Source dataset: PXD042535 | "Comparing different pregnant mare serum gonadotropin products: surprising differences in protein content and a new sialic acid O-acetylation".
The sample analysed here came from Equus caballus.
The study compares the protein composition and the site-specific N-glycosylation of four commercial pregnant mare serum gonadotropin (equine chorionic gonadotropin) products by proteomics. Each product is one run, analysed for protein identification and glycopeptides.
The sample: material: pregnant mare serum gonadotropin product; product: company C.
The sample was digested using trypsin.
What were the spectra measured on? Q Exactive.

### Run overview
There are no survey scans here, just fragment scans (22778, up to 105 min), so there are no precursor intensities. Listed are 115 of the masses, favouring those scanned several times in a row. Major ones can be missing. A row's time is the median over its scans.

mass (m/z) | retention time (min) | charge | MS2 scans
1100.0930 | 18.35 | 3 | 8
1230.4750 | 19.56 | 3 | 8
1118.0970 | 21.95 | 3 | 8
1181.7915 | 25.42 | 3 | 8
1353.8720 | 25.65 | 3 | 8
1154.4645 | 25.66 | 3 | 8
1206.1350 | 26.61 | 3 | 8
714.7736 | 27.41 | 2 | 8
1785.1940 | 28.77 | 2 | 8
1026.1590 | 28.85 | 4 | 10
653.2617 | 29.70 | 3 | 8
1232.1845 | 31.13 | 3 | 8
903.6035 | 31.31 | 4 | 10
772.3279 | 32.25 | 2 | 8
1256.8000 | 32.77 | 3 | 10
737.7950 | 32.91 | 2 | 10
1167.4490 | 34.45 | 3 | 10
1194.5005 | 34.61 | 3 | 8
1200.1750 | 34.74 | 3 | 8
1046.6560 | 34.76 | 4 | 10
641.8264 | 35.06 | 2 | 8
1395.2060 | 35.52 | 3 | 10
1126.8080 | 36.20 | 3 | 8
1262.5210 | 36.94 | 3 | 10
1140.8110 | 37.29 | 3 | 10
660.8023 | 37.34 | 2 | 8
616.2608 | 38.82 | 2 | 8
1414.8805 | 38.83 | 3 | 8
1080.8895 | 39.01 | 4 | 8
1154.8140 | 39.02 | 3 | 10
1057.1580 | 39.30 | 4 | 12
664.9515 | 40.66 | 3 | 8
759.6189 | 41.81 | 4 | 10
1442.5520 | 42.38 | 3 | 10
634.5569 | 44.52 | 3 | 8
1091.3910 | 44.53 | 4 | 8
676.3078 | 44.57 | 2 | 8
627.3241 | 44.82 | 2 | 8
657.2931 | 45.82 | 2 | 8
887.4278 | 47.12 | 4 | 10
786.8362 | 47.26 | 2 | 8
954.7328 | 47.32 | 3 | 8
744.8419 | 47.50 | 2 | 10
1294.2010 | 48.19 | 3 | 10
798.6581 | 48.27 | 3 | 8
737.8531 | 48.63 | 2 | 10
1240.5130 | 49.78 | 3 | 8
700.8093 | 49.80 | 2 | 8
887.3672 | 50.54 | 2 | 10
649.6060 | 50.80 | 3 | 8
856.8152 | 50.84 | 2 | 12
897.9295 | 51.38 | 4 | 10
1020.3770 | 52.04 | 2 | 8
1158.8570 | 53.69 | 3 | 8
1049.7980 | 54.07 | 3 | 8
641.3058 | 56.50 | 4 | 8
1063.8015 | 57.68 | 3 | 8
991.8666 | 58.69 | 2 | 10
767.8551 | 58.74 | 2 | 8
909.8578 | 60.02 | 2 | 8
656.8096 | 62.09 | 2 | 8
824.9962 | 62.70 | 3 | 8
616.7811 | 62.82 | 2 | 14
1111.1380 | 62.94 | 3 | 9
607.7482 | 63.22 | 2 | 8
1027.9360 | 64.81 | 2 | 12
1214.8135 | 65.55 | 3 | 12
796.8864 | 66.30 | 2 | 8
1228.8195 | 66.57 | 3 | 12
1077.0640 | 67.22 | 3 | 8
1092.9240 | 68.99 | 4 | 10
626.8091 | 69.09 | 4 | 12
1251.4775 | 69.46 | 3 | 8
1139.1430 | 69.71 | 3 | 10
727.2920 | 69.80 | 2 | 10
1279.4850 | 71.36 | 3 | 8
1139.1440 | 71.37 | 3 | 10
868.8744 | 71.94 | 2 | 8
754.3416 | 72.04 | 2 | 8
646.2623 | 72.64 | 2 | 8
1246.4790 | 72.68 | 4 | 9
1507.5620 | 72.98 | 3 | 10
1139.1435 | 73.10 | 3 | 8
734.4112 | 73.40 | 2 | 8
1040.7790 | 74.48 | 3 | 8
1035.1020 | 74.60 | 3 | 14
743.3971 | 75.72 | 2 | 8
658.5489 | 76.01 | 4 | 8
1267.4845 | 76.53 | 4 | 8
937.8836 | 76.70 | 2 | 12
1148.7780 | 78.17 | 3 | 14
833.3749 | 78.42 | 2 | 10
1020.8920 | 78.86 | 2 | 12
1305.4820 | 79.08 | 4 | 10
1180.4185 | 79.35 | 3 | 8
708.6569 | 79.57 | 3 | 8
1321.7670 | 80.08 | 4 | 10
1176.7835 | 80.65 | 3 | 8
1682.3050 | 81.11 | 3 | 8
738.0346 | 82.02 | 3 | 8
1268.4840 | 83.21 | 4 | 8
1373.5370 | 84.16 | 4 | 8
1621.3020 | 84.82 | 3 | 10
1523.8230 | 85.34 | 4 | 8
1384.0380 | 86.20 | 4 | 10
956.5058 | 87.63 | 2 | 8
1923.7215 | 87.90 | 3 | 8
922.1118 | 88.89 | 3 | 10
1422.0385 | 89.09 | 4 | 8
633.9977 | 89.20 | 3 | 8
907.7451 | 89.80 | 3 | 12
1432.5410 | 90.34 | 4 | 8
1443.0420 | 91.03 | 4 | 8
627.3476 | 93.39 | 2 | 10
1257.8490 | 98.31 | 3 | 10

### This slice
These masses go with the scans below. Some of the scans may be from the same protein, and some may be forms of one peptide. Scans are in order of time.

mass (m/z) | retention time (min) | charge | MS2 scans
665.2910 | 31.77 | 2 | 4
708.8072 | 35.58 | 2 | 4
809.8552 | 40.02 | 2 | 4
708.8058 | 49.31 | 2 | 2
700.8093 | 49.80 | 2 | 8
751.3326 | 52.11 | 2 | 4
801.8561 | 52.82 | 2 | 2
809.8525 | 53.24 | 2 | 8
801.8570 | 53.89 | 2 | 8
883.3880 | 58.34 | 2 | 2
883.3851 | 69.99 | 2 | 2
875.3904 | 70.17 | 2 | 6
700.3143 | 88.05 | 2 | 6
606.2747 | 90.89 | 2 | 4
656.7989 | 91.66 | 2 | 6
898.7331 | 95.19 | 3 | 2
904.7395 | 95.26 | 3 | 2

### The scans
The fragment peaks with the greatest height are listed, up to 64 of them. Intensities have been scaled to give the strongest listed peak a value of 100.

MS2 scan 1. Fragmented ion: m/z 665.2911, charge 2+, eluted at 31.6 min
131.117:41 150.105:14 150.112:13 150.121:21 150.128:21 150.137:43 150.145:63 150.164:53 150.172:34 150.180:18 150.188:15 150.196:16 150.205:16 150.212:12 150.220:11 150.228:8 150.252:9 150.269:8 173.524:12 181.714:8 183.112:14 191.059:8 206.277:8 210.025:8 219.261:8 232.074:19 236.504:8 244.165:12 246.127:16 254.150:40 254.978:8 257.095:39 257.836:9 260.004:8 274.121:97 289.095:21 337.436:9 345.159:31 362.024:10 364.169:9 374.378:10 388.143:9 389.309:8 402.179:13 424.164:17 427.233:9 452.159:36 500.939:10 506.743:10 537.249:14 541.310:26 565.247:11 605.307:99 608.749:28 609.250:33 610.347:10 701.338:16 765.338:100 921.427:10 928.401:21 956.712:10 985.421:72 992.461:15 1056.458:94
Interpretation: IC[+57.0215]AGYC[+57.0215]PSM[+15.9949]VR (probable); else IC[+57.0215]AGYC[+57.0215]P[+15.9949]SMVR (outside chance)
Same sequence; the site is what is uncertain.
From: Lutropin/choriogonadotropin subunit beta (LHB, P08751)
Annotated peaks, assuming the first: 246.13: a2; 274.12: b2; 289.10: int. C[+57.0215]AG; 345.16: b3; 402.18: b4; 452.16: int. C[+57.0215]AGY; 537.25: a5; 541.31: y5-64; 565.25: b5; 605.31: y5; 608.75: y10^2+; 609.25: y10^2+ iso1; 701.34: y6-64; 765.34: y6; 921.43: y8-64; 928.40: y7; 985.42: y8; 992.46: y9-64; 1056.46: y9

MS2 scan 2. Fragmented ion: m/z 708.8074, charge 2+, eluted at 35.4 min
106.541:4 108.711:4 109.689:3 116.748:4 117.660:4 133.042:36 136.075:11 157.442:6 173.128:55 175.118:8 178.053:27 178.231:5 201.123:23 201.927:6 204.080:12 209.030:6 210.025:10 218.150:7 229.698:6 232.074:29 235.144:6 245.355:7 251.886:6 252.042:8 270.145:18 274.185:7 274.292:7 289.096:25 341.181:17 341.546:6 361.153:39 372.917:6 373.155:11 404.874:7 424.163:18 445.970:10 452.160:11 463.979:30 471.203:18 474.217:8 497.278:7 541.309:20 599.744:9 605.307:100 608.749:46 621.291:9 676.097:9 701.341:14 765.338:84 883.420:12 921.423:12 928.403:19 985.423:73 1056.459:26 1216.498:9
Against scan 1, the neutral mass is about 87.03 Da heavier. Shared peaks include scan 1's y5, y6, y7, y8, y9 and y10^2+. Moved by the same mass: that scan's b2 to 361.15 (b3 here).
Interpretation: SIC[+57.0215]AGYC[+57.0215]PSM[+15.9949]VR (favoured); else SIC[+57.0215]AGYC[+57.0215]P[+15.9949]SMVR (outside chance)
Same sequence; the site is what is uncertain.
From: Lutropin/choriogonadotropin subunit beta (LHB, P08751)
Annotated peaks, assuming the first: 133.04: imm C(cam); 136.08: imm Y; 173.13: a2; 175.12: y1; 201.12: b2; 204.08: int. C[+57.0215]A-28; 232.07: int. C[+57.0215]A; 274.19: y2; 289.10: int. C[+57.0215]AG; 361.15: b3; 452.16: int. C[+57.0215]AGY; 471.20: b5-18; 541.31: y5-64; 599.74: y10-18^2+; 605.31: y5; 608.75: y10^2+; 701.34: y6-64; 765.34: y6; 921.42: y8-64; 928.40: y7; 985.42: y8; 1056.46: y9; 1216.50: y10

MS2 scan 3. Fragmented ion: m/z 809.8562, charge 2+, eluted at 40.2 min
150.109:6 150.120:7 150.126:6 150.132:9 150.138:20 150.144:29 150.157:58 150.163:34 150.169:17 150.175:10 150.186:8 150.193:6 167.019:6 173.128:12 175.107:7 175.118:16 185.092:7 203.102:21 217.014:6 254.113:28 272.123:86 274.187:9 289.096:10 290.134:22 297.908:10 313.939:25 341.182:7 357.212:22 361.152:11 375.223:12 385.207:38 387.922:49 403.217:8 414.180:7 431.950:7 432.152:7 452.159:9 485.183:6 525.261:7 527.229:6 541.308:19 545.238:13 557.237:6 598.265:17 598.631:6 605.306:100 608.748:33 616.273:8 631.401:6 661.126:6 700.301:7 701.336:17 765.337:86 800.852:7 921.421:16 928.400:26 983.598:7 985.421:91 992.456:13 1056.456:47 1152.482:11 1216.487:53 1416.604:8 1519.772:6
Relative to scan 1, this peptide measures about 289.13 Da heavier. Recurring here: that scan's y5, y6, y7, y8, y9 and y10^2+.
Interpretation: TTSIC[+57.0215]AGYC[+57.0215]PSM[+15.9949]VR (favoured); else TTSIC[+57.0215]AGYC[+57.0215]P[+15.9949]SMVR (outside chance)
Same sequence; the site is what is uncertain.
From: Lutropin/choriogonadotropin subunit beta (LHB, P08751)
Annotated peaks, assuming the first: 175.11: a2; 175.12: y1; 185.09: b2-18; 203.10: b2; 272.12: b3-18; 274.19: y2; 289.10: int. C[+57.0215]AG; 290.13: b3; 361.15: int. SIC[+57.0215]; 375.22: a4; 385.21: b4-18; 403.22: b4; 452.16: int. C[+57.0215]AGY; 541.31: y5-64; 545.24: b5-18; 605.31: y5; 608.75: y10^2+; 616.27: b6-18; 701.34: y6-64; 765.34: y6; 800.85: precursor-18^2+; 921.42: y8-64; 928.40: y7; 985.42: y8; 992.46: y9-64; 1056.46: y9; 1216.49: y10; 1416.60: y12

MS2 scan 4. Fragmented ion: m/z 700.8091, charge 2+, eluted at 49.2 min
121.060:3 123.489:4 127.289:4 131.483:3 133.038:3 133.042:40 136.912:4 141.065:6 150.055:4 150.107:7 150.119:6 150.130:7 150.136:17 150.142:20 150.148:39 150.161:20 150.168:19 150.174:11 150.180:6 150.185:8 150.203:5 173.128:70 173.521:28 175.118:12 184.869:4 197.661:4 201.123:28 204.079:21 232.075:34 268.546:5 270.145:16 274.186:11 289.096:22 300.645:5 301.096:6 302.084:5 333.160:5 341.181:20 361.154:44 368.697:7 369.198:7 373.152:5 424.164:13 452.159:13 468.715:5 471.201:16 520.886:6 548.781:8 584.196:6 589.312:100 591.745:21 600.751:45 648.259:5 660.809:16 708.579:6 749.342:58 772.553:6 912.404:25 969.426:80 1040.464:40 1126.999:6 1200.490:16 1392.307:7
Interpretation: SIC[+57.0215]AGYC[+57.0215]PSMVR (secure)
From: Lutropin/choriogonadotropin subunit beta (LHB, P08751)
Annotated peaks: 133.04: imm C(cam); 173.13: a2; 175.12: y1; 201.12: b2; 204.08: int. C[+57.0215]A-28; 232.08: int. C[+57.0215]A; 274.19: y2; 289.10: int. C[+57.0215]AG; 333.16: a3; 361.15: b3; 452.16: int. C[+57.0215]AGY; 471.20: b5-18; 589.31: y5; 591.75: y10-18^2+; 600.75: y10^2+; 749.34: y6; 912.40: y7; 969.43: y8; 1040.46: y9; 1200.49: y10

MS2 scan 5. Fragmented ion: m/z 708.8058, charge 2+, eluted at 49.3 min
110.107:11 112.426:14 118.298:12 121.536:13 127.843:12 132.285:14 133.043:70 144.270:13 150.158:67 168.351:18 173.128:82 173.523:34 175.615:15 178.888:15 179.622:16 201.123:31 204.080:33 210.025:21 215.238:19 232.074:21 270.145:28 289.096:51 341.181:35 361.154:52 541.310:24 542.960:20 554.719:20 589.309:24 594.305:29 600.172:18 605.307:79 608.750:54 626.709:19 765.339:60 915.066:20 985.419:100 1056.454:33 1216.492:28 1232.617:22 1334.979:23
Relative to scan 4, the neutral mass is about 15.99 Da heavier. Shared peaks include that scan's b2 and b3. Moved by the same mass: that scan's y5 to 605.31, y6 to 765.34, y8 to 985.42, y9 to 1056.45, y10 to 1216.49.
Interpretation: SIC[+57.0215]AGYC[+57.0215]PSM[+15.9949]VR (favoured); else SIC[+57.0215]AGYC[+57.0215]P[+15.9949]SMVR (outside chance)
Same sequence; the site is what is uncertain.
From: Lutropin/choriogonadotropin subunit beta (LHB, P08751), if the peptide is right
Annotated peaks, assuming the first: 133.04: imm C(cam); 173.13: a2; 201.12: b2; 204.08: int. C[+57.0215]A-28; 232.07: int. C[+57.0215]A; 289.10: int. C[+57.0215]AG; 361.15: b3; 541.31: y5-64; 605.31: y5; 608.75: y10^2+; 765.34: y6; 985.42: y8; 1056.45: y9; 1216.49: y10

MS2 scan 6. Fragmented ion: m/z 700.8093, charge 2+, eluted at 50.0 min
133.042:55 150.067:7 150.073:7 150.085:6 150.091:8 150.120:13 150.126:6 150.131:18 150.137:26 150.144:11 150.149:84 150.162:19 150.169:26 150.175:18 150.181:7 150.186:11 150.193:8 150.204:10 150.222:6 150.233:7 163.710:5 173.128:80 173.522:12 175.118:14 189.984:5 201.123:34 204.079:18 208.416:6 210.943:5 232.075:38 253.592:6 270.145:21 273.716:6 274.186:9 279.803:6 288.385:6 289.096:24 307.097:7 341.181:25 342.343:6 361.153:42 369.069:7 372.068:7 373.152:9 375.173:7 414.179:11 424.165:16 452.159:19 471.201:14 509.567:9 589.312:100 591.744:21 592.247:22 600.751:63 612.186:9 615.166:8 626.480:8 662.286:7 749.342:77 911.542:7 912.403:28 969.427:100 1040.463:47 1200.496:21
The same precursor as scan 4. Shared peaks include that scan's y2, y5, y6, y7, y8, y9, y10 and y10^2+.
Interpretation: SIC[+57.0215]AGYC[+57.0215]PSMVR (secure)
From: Lutropin/choriogonadotropin subunit beta (LHB, P08751)
Annotated peaks: 133.04: imm C(cam); 173.13: a2; 175.12: y1; 201.12: b2; 204.08: int. C[+57.0215]A-28; 232.08: int. C[+57.0215]A; 274.19: y2; 289.10: int. C[+57.0215]AG; 361.15: b3; 375.17: y6^2+; 414.18: b4-18; 452.16: int. C[+57.0215]AGY; 471.20: b5-18; 589.31: y5; 591.74: y10-18^2+; 592.25: y10-18^2+ iso1; 600.75: y10^2+; 749.34: y6; 912.40: y7; 969.43: y8; 1040.46: y9; 1200.50: y10

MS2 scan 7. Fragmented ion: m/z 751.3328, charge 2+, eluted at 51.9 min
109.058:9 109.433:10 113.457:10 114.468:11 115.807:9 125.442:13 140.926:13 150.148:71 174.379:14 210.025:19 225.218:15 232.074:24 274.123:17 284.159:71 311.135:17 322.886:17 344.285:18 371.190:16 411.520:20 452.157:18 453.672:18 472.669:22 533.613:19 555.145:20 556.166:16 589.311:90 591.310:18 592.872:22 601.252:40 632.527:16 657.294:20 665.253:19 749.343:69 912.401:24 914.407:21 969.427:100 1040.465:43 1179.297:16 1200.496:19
Compared with scan 6, this peptide measures about 101.05 Da heavier. The peaks in common include that scan's y5, y6, y7, y8, y9 and y10.
Interpretation: TSIC[+57.0215]AGYC[+57.0215]PSMVR (secure)
From: Lutropin/choriogonadotropin subunit beta (LHB, P08751)
Annotated peaks: 232.07: int. C[+57.0215]A; 274.12: int. IC[+57.0215]; 284.16: b3-18; 452.16: int. C[+57.0215]AGY; 589.31: y5; 657.29: y11^2+; 749.34: y6; 912.40: y7; 969.43: y8; 1040.47: y9; 1200.50: y10

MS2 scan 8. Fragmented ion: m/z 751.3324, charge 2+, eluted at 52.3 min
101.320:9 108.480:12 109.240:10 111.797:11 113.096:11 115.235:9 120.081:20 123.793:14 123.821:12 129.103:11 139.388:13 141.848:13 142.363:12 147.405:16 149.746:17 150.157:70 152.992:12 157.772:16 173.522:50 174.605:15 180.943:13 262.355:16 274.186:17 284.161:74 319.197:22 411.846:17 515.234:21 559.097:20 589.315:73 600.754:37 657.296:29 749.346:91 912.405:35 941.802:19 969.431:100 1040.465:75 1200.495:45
The same precursor as scan 7 and at about the same time. Recurring here: scan 7's y5, y6, y7, y8, y9, y10 and y11^2+.
Interpretation: TSIC[+57.0215]AGYC[+57.0215]PSMVR (secure)
From: Lutropin/choriogonadotropin subunit beta (LHB, P08751)
Annotated peaks: 274.19: y2; 284.16: b3-18; 515.23: b5-18; 589.32: y5; 600.75: y10^2+; 657.30: y11^2+; 749.35: y6; 912.41: y7; 969.43: y8; 1040.47: y9; 1200.50: y10

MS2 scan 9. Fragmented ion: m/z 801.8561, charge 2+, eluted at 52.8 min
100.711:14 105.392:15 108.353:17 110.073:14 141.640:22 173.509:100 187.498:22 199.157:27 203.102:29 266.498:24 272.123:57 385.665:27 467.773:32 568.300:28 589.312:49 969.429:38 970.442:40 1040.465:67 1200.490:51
Compared with scan 7, the neutral mass is about 101.05 Da heavier. Recurring here: scan 7's y5, y8, y9 and y10.
Interpretation: TTSIC[+57.0215]AGYC[+57.0215]PSMVR (probable)
From: Lutropin/choriogonadotropin subunit beta (LHB, P08751)
Annotated peaks: 203.10: b2; 272.12: b3-18; 589.31: y5; 969.43: y8; 1040.47: y9; 1200.49: y10

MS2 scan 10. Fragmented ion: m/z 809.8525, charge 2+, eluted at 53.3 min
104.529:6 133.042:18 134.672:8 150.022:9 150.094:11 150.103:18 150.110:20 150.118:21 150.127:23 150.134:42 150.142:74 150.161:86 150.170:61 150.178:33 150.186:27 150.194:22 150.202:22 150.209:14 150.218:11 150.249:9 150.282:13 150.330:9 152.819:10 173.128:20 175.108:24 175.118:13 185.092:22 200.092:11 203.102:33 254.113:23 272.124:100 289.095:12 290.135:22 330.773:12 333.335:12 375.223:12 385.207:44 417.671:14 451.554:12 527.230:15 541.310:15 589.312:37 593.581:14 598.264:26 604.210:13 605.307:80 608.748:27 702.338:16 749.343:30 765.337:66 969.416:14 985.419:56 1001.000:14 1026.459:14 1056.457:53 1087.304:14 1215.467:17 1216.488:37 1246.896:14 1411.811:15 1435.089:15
Relative to scan 9, this peptide measures about 15.99 Da heavier. The peaks in common include that scan's b2. Moved by the same mass: scan 9's y5 to 605.31, y8 to 985.42, y9 to 1056.46, y10 to 1216.49.
Interpretation: TTSIC[+57.0215]AGYC[+57.0215]PSM[+15.9949]VR (favoured); else TTSIC[+57.0215]AGYC[+57.0215]P[+15.9949]SMVR (outside chance)
Same sequence; the site is what is uncertain.
From: Lutropin/choriogonadotropin subunit beta (LHB, P08751)
Annotated peaks, assuming the first: 133.04: imm C(cam); 175.11: a2; 175.12: y1; 185.09: b2-18; 203.10: b2; 272.12: b3-18; 289.10: int. C[+57.0215]AG; 290.14: b3; 385.21: b4-18; 541.31: y5-64; 605.31: y5; 608.75: y10^2+; 765.34: y6; 985.42: y8; 1056.46: y9; 1216.49: y10

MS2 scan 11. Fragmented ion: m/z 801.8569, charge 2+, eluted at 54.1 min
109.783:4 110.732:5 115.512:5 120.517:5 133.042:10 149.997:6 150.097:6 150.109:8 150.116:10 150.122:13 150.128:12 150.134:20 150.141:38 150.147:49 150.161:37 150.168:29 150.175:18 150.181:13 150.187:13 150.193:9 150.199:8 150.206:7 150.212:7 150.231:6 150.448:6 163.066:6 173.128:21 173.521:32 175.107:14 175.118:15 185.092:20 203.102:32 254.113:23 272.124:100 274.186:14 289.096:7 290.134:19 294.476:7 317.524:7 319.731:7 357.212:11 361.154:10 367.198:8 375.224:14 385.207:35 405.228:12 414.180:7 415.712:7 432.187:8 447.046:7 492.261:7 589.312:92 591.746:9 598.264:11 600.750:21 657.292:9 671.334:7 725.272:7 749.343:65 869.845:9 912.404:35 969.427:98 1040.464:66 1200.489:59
The same precursor as scan 9. Recurring here: that scan's b2, y5, y8, y9 and y10.
Interpretation: TTSIC[+57.0215]AGYC[+57.0215]PSMVR (secure)
From: Lutropin/choriogonadotropin subunit beta (LHB, P08751)
Annotated peaks: 133.04: imm C(cam); 175.11: a2; 175.12: y1; 185.09: b2-18; 203.10: b2; 272.12: b3-18; 274.19: y2; 289.10: int. C[+57.0215]AG; 290.13: b3; 361.15: int. SIC[+57.0215]; 385.21: b4-18; 405.23: y3; 432.19: int. SIC[+57.0215]A; 492.26: y4; 589.31: y5; 591.75: y10-18^2+; 600.75: y10^2+; 657.29: y11^2+; 749.34: y6; 912.40: y7; 969.43: y8; 1040.46: y9; 1200.49: y10

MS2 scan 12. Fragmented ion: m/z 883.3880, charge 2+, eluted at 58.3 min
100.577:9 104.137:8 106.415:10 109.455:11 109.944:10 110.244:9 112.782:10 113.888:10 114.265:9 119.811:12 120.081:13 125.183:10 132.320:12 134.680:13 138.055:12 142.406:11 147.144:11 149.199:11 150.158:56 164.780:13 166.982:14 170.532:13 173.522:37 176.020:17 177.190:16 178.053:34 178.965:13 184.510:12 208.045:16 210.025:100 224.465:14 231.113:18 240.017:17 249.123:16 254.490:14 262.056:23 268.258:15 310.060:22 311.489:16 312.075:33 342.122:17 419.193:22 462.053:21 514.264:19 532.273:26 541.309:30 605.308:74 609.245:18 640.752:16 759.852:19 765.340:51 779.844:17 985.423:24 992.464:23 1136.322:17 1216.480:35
Relative to scan 1, the neutral mass is about 436.19 Da heavier. Recurring here: that scan's y5, y6 and y8.
Interpretation: FTTSIC[+57.0215]AGYC[+57.0215]PSM[+15.9949]VR (favoured); else FTTSIC[+57.0215]AGYC[+57.0215]P[+15.9949]SMVR (outside chance)
Same sequence; the site is what is uncertain.
From: Lutropin/choriogonadotropin subunit beta (LHB, P08751)
Annotated peaks, assuming the first: 120.08: imm F; 231.11: b2-18; 249.12: b2; 419.19: b4-18; 532.27: b5-18; 541.31: y5-64; 605.31: y5; 765.34: y6; 985.42: y8; 992.46: y9-64; 1216.48: y10

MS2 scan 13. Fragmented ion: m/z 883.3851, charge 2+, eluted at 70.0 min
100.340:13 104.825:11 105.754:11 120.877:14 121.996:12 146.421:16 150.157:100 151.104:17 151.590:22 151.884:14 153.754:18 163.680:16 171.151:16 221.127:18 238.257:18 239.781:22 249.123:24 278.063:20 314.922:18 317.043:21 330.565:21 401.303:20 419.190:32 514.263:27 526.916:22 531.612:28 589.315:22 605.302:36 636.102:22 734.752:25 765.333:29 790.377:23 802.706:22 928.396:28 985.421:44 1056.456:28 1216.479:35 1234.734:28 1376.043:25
Relative to scan 1, the neutral mass is about 436.19 Da heavier. Recurring here: that scan's y5, y6, y7, y8 and y9.
Interpretation: FTTSIC[+57.0215]AGYC[+57.0215]PSM[+15.9949]VR (favoured); else FTTSIC[+57.0215]AGYC[+57.0215]P[+15.9949]SMVR (outside chance)
Same sequence; the site is what is uncertain.
From: Lutropin/choriogonadotropin subunit beta (LHB, P08751)
Annotated peaks, assuming the first: 221.13: a2; 249.12: b2; 419.19: b4-18; 605.30: y5; 765.33: y6; 928.40: y7; 985.42: y8; 1056.46: y9; 1216.48: y10

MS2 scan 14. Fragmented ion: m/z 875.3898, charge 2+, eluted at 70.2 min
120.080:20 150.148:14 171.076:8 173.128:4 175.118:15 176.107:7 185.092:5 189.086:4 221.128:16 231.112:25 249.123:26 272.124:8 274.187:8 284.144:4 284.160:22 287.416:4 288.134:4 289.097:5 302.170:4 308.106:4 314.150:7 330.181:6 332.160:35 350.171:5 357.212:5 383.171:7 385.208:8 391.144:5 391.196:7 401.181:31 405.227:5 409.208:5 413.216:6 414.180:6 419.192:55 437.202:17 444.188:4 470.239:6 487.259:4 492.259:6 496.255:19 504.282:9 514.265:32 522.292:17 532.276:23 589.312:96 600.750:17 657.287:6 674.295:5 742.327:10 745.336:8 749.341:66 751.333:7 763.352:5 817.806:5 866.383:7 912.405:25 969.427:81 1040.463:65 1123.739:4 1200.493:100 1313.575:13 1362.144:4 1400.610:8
Against scan 11, this peptide measures about 147.07 Da heavier. Shared peaks include that scan's y5, y6, y7, y8, y9, y10, y10^2+ and y11^2+. Shifted by that mass: scan 11's b2 to 350.17 (b3 here), b3 to 437.20 (b4 here).
Interpretation: FTTSIC[+57.0215]AGYC[+57.0215]PSMVR (secure)
From: Lutropin/choriogonadotropin subunit beta (LHB, P08751)
Annotated peaks: 120.08: imm F; 171.08: int. TS-18; 175.12: y1; 185.09: int. PS; 189.09: int. TS; 221.13: a2; 231.11: b2-18; 249.12: b2; 274.19: y2; 284.16: int. TSI-18; 289.10: int. C[+57.0215]AG; 302.17: int. TSI; 332.16: b3-18; 350.17: b3; 405.23: y3; 409.21: a4; 419.19: b4-18; 437.20: b4; 492.26: y4; 532.28: b5-18; 589.31: y5; 600.75: y10^2+; 657.29: y11^2+; 742.33: y13-18^2+; 749.34: y6; 751.33: y13^2+; 866.38: precursor-18^2+; 912.41: y7; 969.43: y8; 1040.46: y9; 1200.49: y10; 1313.58: y11; 1400.61: y12

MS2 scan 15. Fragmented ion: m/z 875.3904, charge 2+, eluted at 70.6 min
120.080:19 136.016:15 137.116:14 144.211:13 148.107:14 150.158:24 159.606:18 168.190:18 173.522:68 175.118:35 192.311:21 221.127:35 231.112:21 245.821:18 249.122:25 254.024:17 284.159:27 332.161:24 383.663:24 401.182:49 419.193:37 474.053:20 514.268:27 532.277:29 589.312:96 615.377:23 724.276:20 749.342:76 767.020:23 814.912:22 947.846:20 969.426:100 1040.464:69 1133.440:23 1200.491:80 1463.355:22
The same precursor as scan 14 and at about the same time. Recurring here: that scan's b2, y1, y5, y6, y8, y9 and y10.
Interpretation: FTTSIC[+57.0215]AGYC[+57.0215]PSMVR (secure)
From: Lutropin/choriogonadotropin subunit beta (LHB, P08751)
Annotated peaks: 120.08: imm F; 175.12: y1; 221.13: a2; 231.11: b2-18; 249.12: b2; 332.16: b3-18; 419.19: b4-18; 532.28: b5-18; 589.31: y5; 749.34: y6; 969.43: y8; 1040.46: y9; 1200.49: y10

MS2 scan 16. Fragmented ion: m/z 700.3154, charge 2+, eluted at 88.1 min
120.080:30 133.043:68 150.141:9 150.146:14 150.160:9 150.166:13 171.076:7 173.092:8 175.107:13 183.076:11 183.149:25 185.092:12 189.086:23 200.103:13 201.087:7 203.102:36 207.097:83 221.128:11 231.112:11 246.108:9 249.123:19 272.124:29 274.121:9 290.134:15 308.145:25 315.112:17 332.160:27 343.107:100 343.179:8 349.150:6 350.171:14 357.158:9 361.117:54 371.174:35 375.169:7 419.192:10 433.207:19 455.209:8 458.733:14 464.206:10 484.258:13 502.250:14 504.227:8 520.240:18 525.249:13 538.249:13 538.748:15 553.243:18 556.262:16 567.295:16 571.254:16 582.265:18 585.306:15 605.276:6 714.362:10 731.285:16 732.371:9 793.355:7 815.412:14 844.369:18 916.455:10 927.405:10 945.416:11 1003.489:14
Interpretation: EAC[+57.0215]PIC[+57.0215]ITFTTS (secure)
From: Lutropin/choriogonadotropin subunit beta (LHB, P08751)
Annotated peaks: 120.08: imm F; 133.04: imm C(cam); 173.09: a2; 175.11: int. TT-28; 183.08: b2-18; 185.09: int. TT-18; 189.09: y2-18; 201.09: b2; 203.10: int. TT; 207.10: y2; 221.13: int. TF-28; 231.11: int. TF-18; 249.12: int. TF; 274.12: int. IC[+57.0215]; 290.13: y3-18; 308.15: y3; 332.16: int. TFT-18; 343.11: b3-18; 350.17: int. TFT; 357.16: int. C[+57.0215]IT-18; 361.12: b3; 371.17: int. C[+57.0215]PI; 375.17: int. C[+57.0215]IT; 455.21: y4; 484.26: int. PIC[+57.0215]I; 538.25: y5-18; 553.24: b5-18; 556.26: y5; 571.25: b5; 585.31: int. PIC[+57.0215]IT; 731.29: b6; 732.37: int. PIC[+57.0215]ITF; 844.37: b7; 927.41: b8-18; 945.42: b8

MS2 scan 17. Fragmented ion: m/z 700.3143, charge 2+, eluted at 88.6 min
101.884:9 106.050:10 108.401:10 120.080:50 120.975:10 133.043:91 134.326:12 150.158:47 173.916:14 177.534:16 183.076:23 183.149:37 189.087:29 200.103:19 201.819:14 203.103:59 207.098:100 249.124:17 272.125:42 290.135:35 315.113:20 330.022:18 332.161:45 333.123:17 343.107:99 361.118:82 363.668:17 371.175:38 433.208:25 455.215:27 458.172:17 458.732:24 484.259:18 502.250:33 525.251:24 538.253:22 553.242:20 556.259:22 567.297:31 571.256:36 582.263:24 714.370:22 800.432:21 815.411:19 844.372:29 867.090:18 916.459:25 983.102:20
Same precursor as scan 16. Shared peaks include that scan's b3, b5, b7, y2, y4 and y5.
Interpretation: EAC[+57.0215]PIC[+57.0215]ITFTTS (secure)
From: Lutropin/choriogonadotropin subunit beta (LHB, P08751)
Annotated peaks: 106.05: y1; 120.08: imm F; 133.04: imm C(cam); 183.08: b2-18; 189.09: y2-18; 203.10: int. TT; 207.10: y2; 249.12: int. TF; 290.14: y3-18; 333.12: a3; 343.11: b3-18; 361.12: b3; 371.18: int. C[+57.0215]PI; 455.22: y4; 458.17: b4; 484.26: int. PIC[+57.0215]I; 538.25: y5-18; 553.24: b5-18; 556.26: y5; 571.26: b5; 844.37: b7

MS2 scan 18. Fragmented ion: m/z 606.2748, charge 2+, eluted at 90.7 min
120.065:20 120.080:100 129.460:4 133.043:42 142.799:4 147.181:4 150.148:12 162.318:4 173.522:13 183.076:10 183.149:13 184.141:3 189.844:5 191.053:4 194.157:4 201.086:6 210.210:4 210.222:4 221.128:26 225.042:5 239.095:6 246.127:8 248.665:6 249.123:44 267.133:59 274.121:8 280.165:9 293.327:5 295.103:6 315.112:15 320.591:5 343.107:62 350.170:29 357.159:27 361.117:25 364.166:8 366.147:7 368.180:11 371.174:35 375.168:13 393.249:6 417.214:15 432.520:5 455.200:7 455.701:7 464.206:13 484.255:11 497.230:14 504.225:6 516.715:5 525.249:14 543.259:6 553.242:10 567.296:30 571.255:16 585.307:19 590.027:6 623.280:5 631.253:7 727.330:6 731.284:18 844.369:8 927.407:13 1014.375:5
Against scan 17, the neutral mass is about 188.08 Da lighter. Recurring here: that scan's b3, b5 and b7. Moved by the same mass: that scan's y4 to 267.13 (y2 here), y5 to 368.18 (y3 here).
Interpretation: EAC[+57.0215]PIC[+57.0215]ITFT (secure)
From: Lutropin/choriogonadotropin subunit beta (LHB, P08751)
Annotated peaks: 120.07: y1; 120.08: imm F; 133.04: imm C(cam); 183.08: b2-18; 201.09: b2; 246.13: int. IC[+57.0215]-28; 249.12: y2-18; 267.13: y2; 274.12: int. IC[+57.0215]; 343.11: b3-18; 350.17: y3-18; 357.16: int. C[+57.0215]IT-18; 361.12: b3; 368.18: y3; 371.17: int. C[+57.0215]PI; 375.17: int. C[+57.0215]IT; 484.26: int. PIC[+57.0215]I; 543.26: a5; 553.24: b5-18; 571.26: b5; 585.31: int. PIC[+57.0215]IT; 623.28: y5-18; 731.28: b6; 844.37: b7; 927.41: b8-18

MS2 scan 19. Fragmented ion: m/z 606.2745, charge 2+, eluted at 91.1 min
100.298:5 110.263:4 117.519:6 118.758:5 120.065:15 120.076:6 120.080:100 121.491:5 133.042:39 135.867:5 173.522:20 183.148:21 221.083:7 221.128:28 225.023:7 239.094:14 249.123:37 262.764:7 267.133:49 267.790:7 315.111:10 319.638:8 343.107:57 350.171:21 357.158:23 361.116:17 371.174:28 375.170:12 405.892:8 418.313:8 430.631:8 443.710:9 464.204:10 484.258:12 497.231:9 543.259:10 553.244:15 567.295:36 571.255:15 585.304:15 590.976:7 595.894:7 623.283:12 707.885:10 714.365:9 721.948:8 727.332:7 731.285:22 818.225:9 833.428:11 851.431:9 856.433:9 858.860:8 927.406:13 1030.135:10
Same precursor as scan 18 and at about the same time. Shared peaks include scan 18's b3, b5, b6, y1 and y2.
Interpretation: EAC[+57.0215]PIC[+57.0215]ITFT (secure)
From: Lutropin/choriogonadotropin subunit beta (LHB, P08751)
Annotated peaks: 120.07: y1; 120.08: imm F; 133.04: imm C(cam); 249.12: y2-18; 267.13: y2; 343.11: b3-18; 350.17: y3-18; 357.16: int. C[+57.0215]IT-18; 361.12: b3; 371.17: int. C[+57.0215]PI; 375.17: int. C[+57.0215]IT; 484.26: int. PIC[+57.0215]I; 543.26: a5; 553.24: b5-18; 571.26: b5; 585.30: int. PIC[+57.0215]IT; 623.28: y5-18; 731.29: b6; 833.43: y7-18; 851.43: y7; 927.41: b8-18

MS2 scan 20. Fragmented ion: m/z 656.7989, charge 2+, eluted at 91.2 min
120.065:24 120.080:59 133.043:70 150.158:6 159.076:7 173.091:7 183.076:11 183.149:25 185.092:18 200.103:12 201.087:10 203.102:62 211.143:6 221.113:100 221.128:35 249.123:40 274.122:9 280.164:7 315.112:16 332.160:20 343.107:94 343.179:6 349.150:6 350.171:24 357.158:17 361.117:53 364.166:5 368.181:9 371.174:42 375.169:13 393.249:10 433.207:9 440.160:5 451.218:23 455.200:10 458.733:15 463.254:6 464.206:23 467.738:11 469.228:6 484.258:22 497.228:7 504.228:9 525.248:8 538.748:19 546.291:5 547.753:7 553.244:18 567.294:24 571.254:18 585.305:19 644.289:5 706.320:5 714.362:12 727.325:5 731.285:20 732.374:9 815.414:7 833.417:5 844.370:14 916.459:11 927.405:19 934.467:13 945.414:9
Against scan 17, the neutral mass is about 87.03 Da lighter. Shared peaks include that scan's b3, b5 and b7. Moved by the same mass: that scan's y2 to 120.07 (y1 here), y4 to 368.18 (y3 here), y5 to 469.23 (y4 here).
Interpretation: EAC[+57.0215]PIC[+57.0215]ITFTT (secure)
From: Lutropin/choriogonadotropin subunit beta (LHB, P08751)
Annotated peaks: 120.07: y1; 120.08: imm F; 133.04: imm C(cam); 173.09: a2; 183.08: b2-18; 183.15: int. PI-28; 201.09: b2; 203.10: y2-18; 211.14: int. PI; 221.11: y2; 221.13: int. TF-28; 249.12: int. TF; 274.12: int. IC[+57.0215]; 343.11: b3-18; 350.17: y3-18; 357.16: int. C[+57.0215]IT-18; 361.12: b3; 368.18: y3; 371.17: int. C[+57.0215]PI; 375.17: int. C[+57.0215]IT; 440.16: b4-18; 451.22: y4-18; 463.25: int. ITFT; 469.23: y4; 484.26: int. PIC[+57.0215]I; 553.24: b5-18; 571.25: b5; 585.31: int. PIC[+57.0215]IT; 731.29: b6; 732.37: int. PIC[+57.0215]ITF; 844.37: b7; 927.41: b8-18; 934.47: y8-18; 945.41: b8

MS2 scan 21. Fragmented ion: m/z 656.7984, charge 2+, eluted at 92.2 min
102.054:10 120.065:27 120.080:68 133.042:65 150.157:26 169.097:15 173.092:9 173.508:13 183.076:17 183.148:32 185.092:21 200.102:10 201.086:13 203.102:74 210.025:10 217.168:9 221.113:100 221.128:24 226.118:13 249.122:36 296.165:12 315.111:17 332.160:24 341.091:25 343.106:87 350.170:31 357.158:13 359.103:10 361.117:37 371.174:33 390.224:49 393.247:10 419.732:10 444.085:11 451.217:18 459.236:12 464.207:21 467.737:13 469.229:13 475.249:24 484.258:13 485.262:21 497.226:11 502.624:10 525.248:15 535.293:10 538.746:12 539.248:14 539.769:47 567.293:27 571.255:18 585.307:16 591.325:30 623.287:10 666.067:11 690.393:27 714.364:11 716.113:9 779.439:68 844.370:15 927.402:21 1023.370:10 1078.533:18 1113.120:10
The same precursor as scan 20. The peaks in common include that scan's b2, b3, b5, b7, y1, y2 and y4.
Interpretation: EAC[+57.0215]PIC[+57.0215]ITFTT (secure)
From: Lutropin/choriogonadotropin subunit beta (LHB, P08751)
Annotated peaks: 102.05: a1; 120.07: y1; 120.08: imm F; 133.04: imm C(cam); 173.09: a2; 183.08: b2-18; 201.09: b2; 203.10: y2-18; 221.11: y2; 343.11: b3-18; 350.17: y3-18; 361.12: b3; 371.17: int. C[+57.0215]PI; 451.22: y4-18; 469.23: y4; 484.26: int. PIC[+57.0215]I; 571.26: b5; 585.31: int. PIC[+57.0215]IT; 844.37: b7; 927.40: b8-18

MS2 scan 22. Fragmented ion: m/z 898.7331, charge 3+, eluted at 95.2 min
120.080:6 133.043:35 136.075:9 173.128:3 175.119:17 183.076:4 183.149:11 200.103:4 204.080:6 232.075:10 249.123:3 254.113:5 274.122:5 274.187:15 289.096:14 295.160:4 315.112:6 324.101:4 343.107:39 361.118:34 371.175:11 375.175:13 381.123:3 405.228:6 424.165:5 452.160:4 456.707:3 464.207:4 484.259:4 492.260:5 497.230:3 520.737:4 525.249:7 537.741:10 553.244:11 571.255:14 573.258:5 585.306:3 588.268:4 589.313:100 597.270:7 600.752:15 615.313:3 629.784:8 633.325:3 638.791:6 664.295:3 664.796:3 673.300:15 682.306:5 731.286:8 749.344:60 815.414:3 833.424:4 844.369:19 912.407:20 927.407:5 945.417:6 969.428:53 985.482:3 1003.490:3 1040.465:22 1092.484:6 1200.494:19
Against scan 15, the neutral mass is about 944.41 Da heavier. The peaks in common include that scan's y1, y5, y6, y8, y9 and y10.
Interpretation: EAC[+57.0215]PIC[+57.0215]ITFTTSIC[+57.0215]AGYC[+57.0215]PSMVR (secure)
From: Lutropin/choriogonadotropin subunit beta (LHB, P08751)
Annotated peaks: 120.08: imm F; 133.04: imm C(cam); 136.08: imm Y; 175.12: y1; 183.08: b2-18; 204.08: int. AC[+57.0215]-28; 232.08: int. AC[+57.0215]; 249.12: int. TF; 274.12: int. IC[+57.0215]; 274.19: y2; 289.10: int. C[+57.0215]AG; 295.16: y5^2+; 324.10: int. YC[+57.0215]; 343.11: b3-18; 361.12: b3; 371.18: int. C[+57.0215]PI; 375.18: y6^2+; 381.12: int. GYC[+57.0215]; 405.23: y3; 452.16: int. C[+57.0215]AGY; 456.71: y7^2+; 484.26: int. PIC[+57.0215]I; 492.26: y4; 520.74: y9^2+; 553.24: b5-18; 571.26: b5; 585.31: int. PIC[+57.0215]IT; 589.31: y5; 600.75: y10^2+; 731.29: b6; 749.34: y6; 844.37: b7; 912.41: y7; 927.41: b8-18; 945.42: b8; 969.43: y8; 1040.47: y9; 1092.48: b9; 1200.49: y10

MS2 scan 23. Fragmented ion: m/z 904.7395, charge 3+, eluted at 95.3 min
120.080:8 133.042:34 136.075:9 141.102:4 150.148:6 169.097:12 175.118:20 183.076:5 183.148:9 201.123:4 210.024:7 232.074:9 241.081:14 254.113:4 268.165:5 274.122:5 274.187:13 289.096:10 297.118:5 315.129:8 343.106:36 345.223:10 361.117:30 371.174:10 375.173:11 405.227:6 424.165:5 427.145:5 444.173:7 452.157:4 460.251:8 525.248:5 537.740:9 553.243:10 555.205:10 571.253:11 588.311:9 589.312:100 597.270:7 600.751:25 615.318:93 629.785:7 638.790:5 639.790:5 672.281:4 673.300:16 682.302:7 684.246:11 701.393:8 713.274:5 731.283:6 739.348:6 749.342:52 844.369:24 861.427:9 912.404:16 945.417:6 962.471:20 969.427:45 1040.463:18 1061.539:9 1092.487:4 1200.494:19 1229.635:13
Interpretation: EAC[+57.0215]P[+15.9949]IC[+57.0215]ITFTTSIC[+57.0215]AGYC[+57.0215]PSMVR via the M+2 peak (probable)
From: Lutropin/choriogonadotropin subunit beta (LHB, P08751)
Annotated peaks: 120.08: imm F; 133.04: imm C(cam); 136.08: imm Y; 175.12: y1; 183.08: b2-18; 201.12: int. SI; 232.07: int. AC[+57.0215]; 274.12: int. IC[+57.0215]; 274.19: y2; 289.10: int. C[+57.0215]AG; 343.11: b3-18; 361.12: b3; 375.17: y6^2+; 405.23: y3; 452.16: int. C[+57.0215]AGY; 589.31: y5; 600.75: y10^2+; 749.34: y6; 912.40: y7; 969.43: y8; 1040.46: y9; 1200.49: y10

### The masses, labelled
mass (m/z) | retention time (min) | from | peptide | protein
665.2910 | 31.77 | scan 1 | IC[+57.0215]AGYC[+57.0215]PSM[+15.9949]VR (site uncertain) | LHB
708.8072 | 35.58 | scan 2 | SIC[+57.0215]AGYC[+57.0215]PSM[+15.9949]VR (site uncertain) | LHB
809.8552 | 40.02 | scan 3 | TTSIC[+57.0215]AGYC[+57.0215]PSM[+15.9949]VR (site uncertain) | LHB
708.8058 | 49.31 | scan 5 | SIC[+57.0215]AGYC[+57.0215]PSM[+15.9949]VR (uncertain) | LHB, if the peptide is right
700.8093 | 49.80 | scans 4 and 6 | SIC[+57.0215]AGYC[+57.0215]PSMVR | LHB
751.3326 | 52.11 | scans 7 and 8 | TSIC[+57.0215]AGYC[+57.0215]PSMVR | LHB
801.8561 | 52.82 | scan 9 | TTSIC[+57.0215]AGYC[+57.0215]PSMVR | LHB
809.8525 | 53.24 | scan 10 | TTSIC[+57.0215]AGYC[+57.0215]PSM[+15.9949]VR (site uncertain) | LHB
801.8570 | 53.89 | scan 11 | TTSIC[+57.0215]AGYC[+57.0215]PSMVR | LHB
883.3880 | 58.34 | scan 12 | FTTSIC[+57.0215]AGYC[+57.0215]PSM[+15.9949]VR (site uncertain) | LHB
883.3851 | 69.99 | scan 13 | FTTSIC[+57.0215]AGYC[+57.0215]PSM[+15.9949]VR (site uncertain) | LHB
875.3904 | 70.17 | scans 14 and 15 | FTTSIC[+57.0215]AGYC[+57.0215]PSMVR | LHB
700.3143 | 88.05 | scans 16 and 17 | EAC[+57.0215]PIC[+57.0215]ITFTTS | LHB
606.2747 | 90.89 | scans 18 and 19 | EAC[+57.0215]PIC[+57.0215]ITFT | LHB
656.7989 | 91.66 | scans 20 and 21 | EAC[+57.0215]PIC[+57.0215]ITFTT | LHB
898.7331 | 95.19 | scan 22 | EAC[+57.0215]PIC[+57.0215]ITFTTSIC[+57.0215]AGYC[+57.0215]PSMVR | LHB
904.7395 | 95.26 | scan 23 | EAC[+57.0215]P[+15.9949]IC[+57.0215]ITFTTSIC[+57.0215]AGYC[+57.0215]PSMVR via the M+2 peak | LHB

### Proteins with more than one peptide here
- Scans 1, 2, 3, 4, 6, 7, 8, 9, 10, 11, 12, 13, 14, 15, 16, 17, 18, 19, 20, 21, 22 and 23: 9 peptides of Lutropin/choriogonadotropin subunit beta (LHB, P08751). These scans cover residues 41-63 of its 169 residues. Scan 5 may belong here too.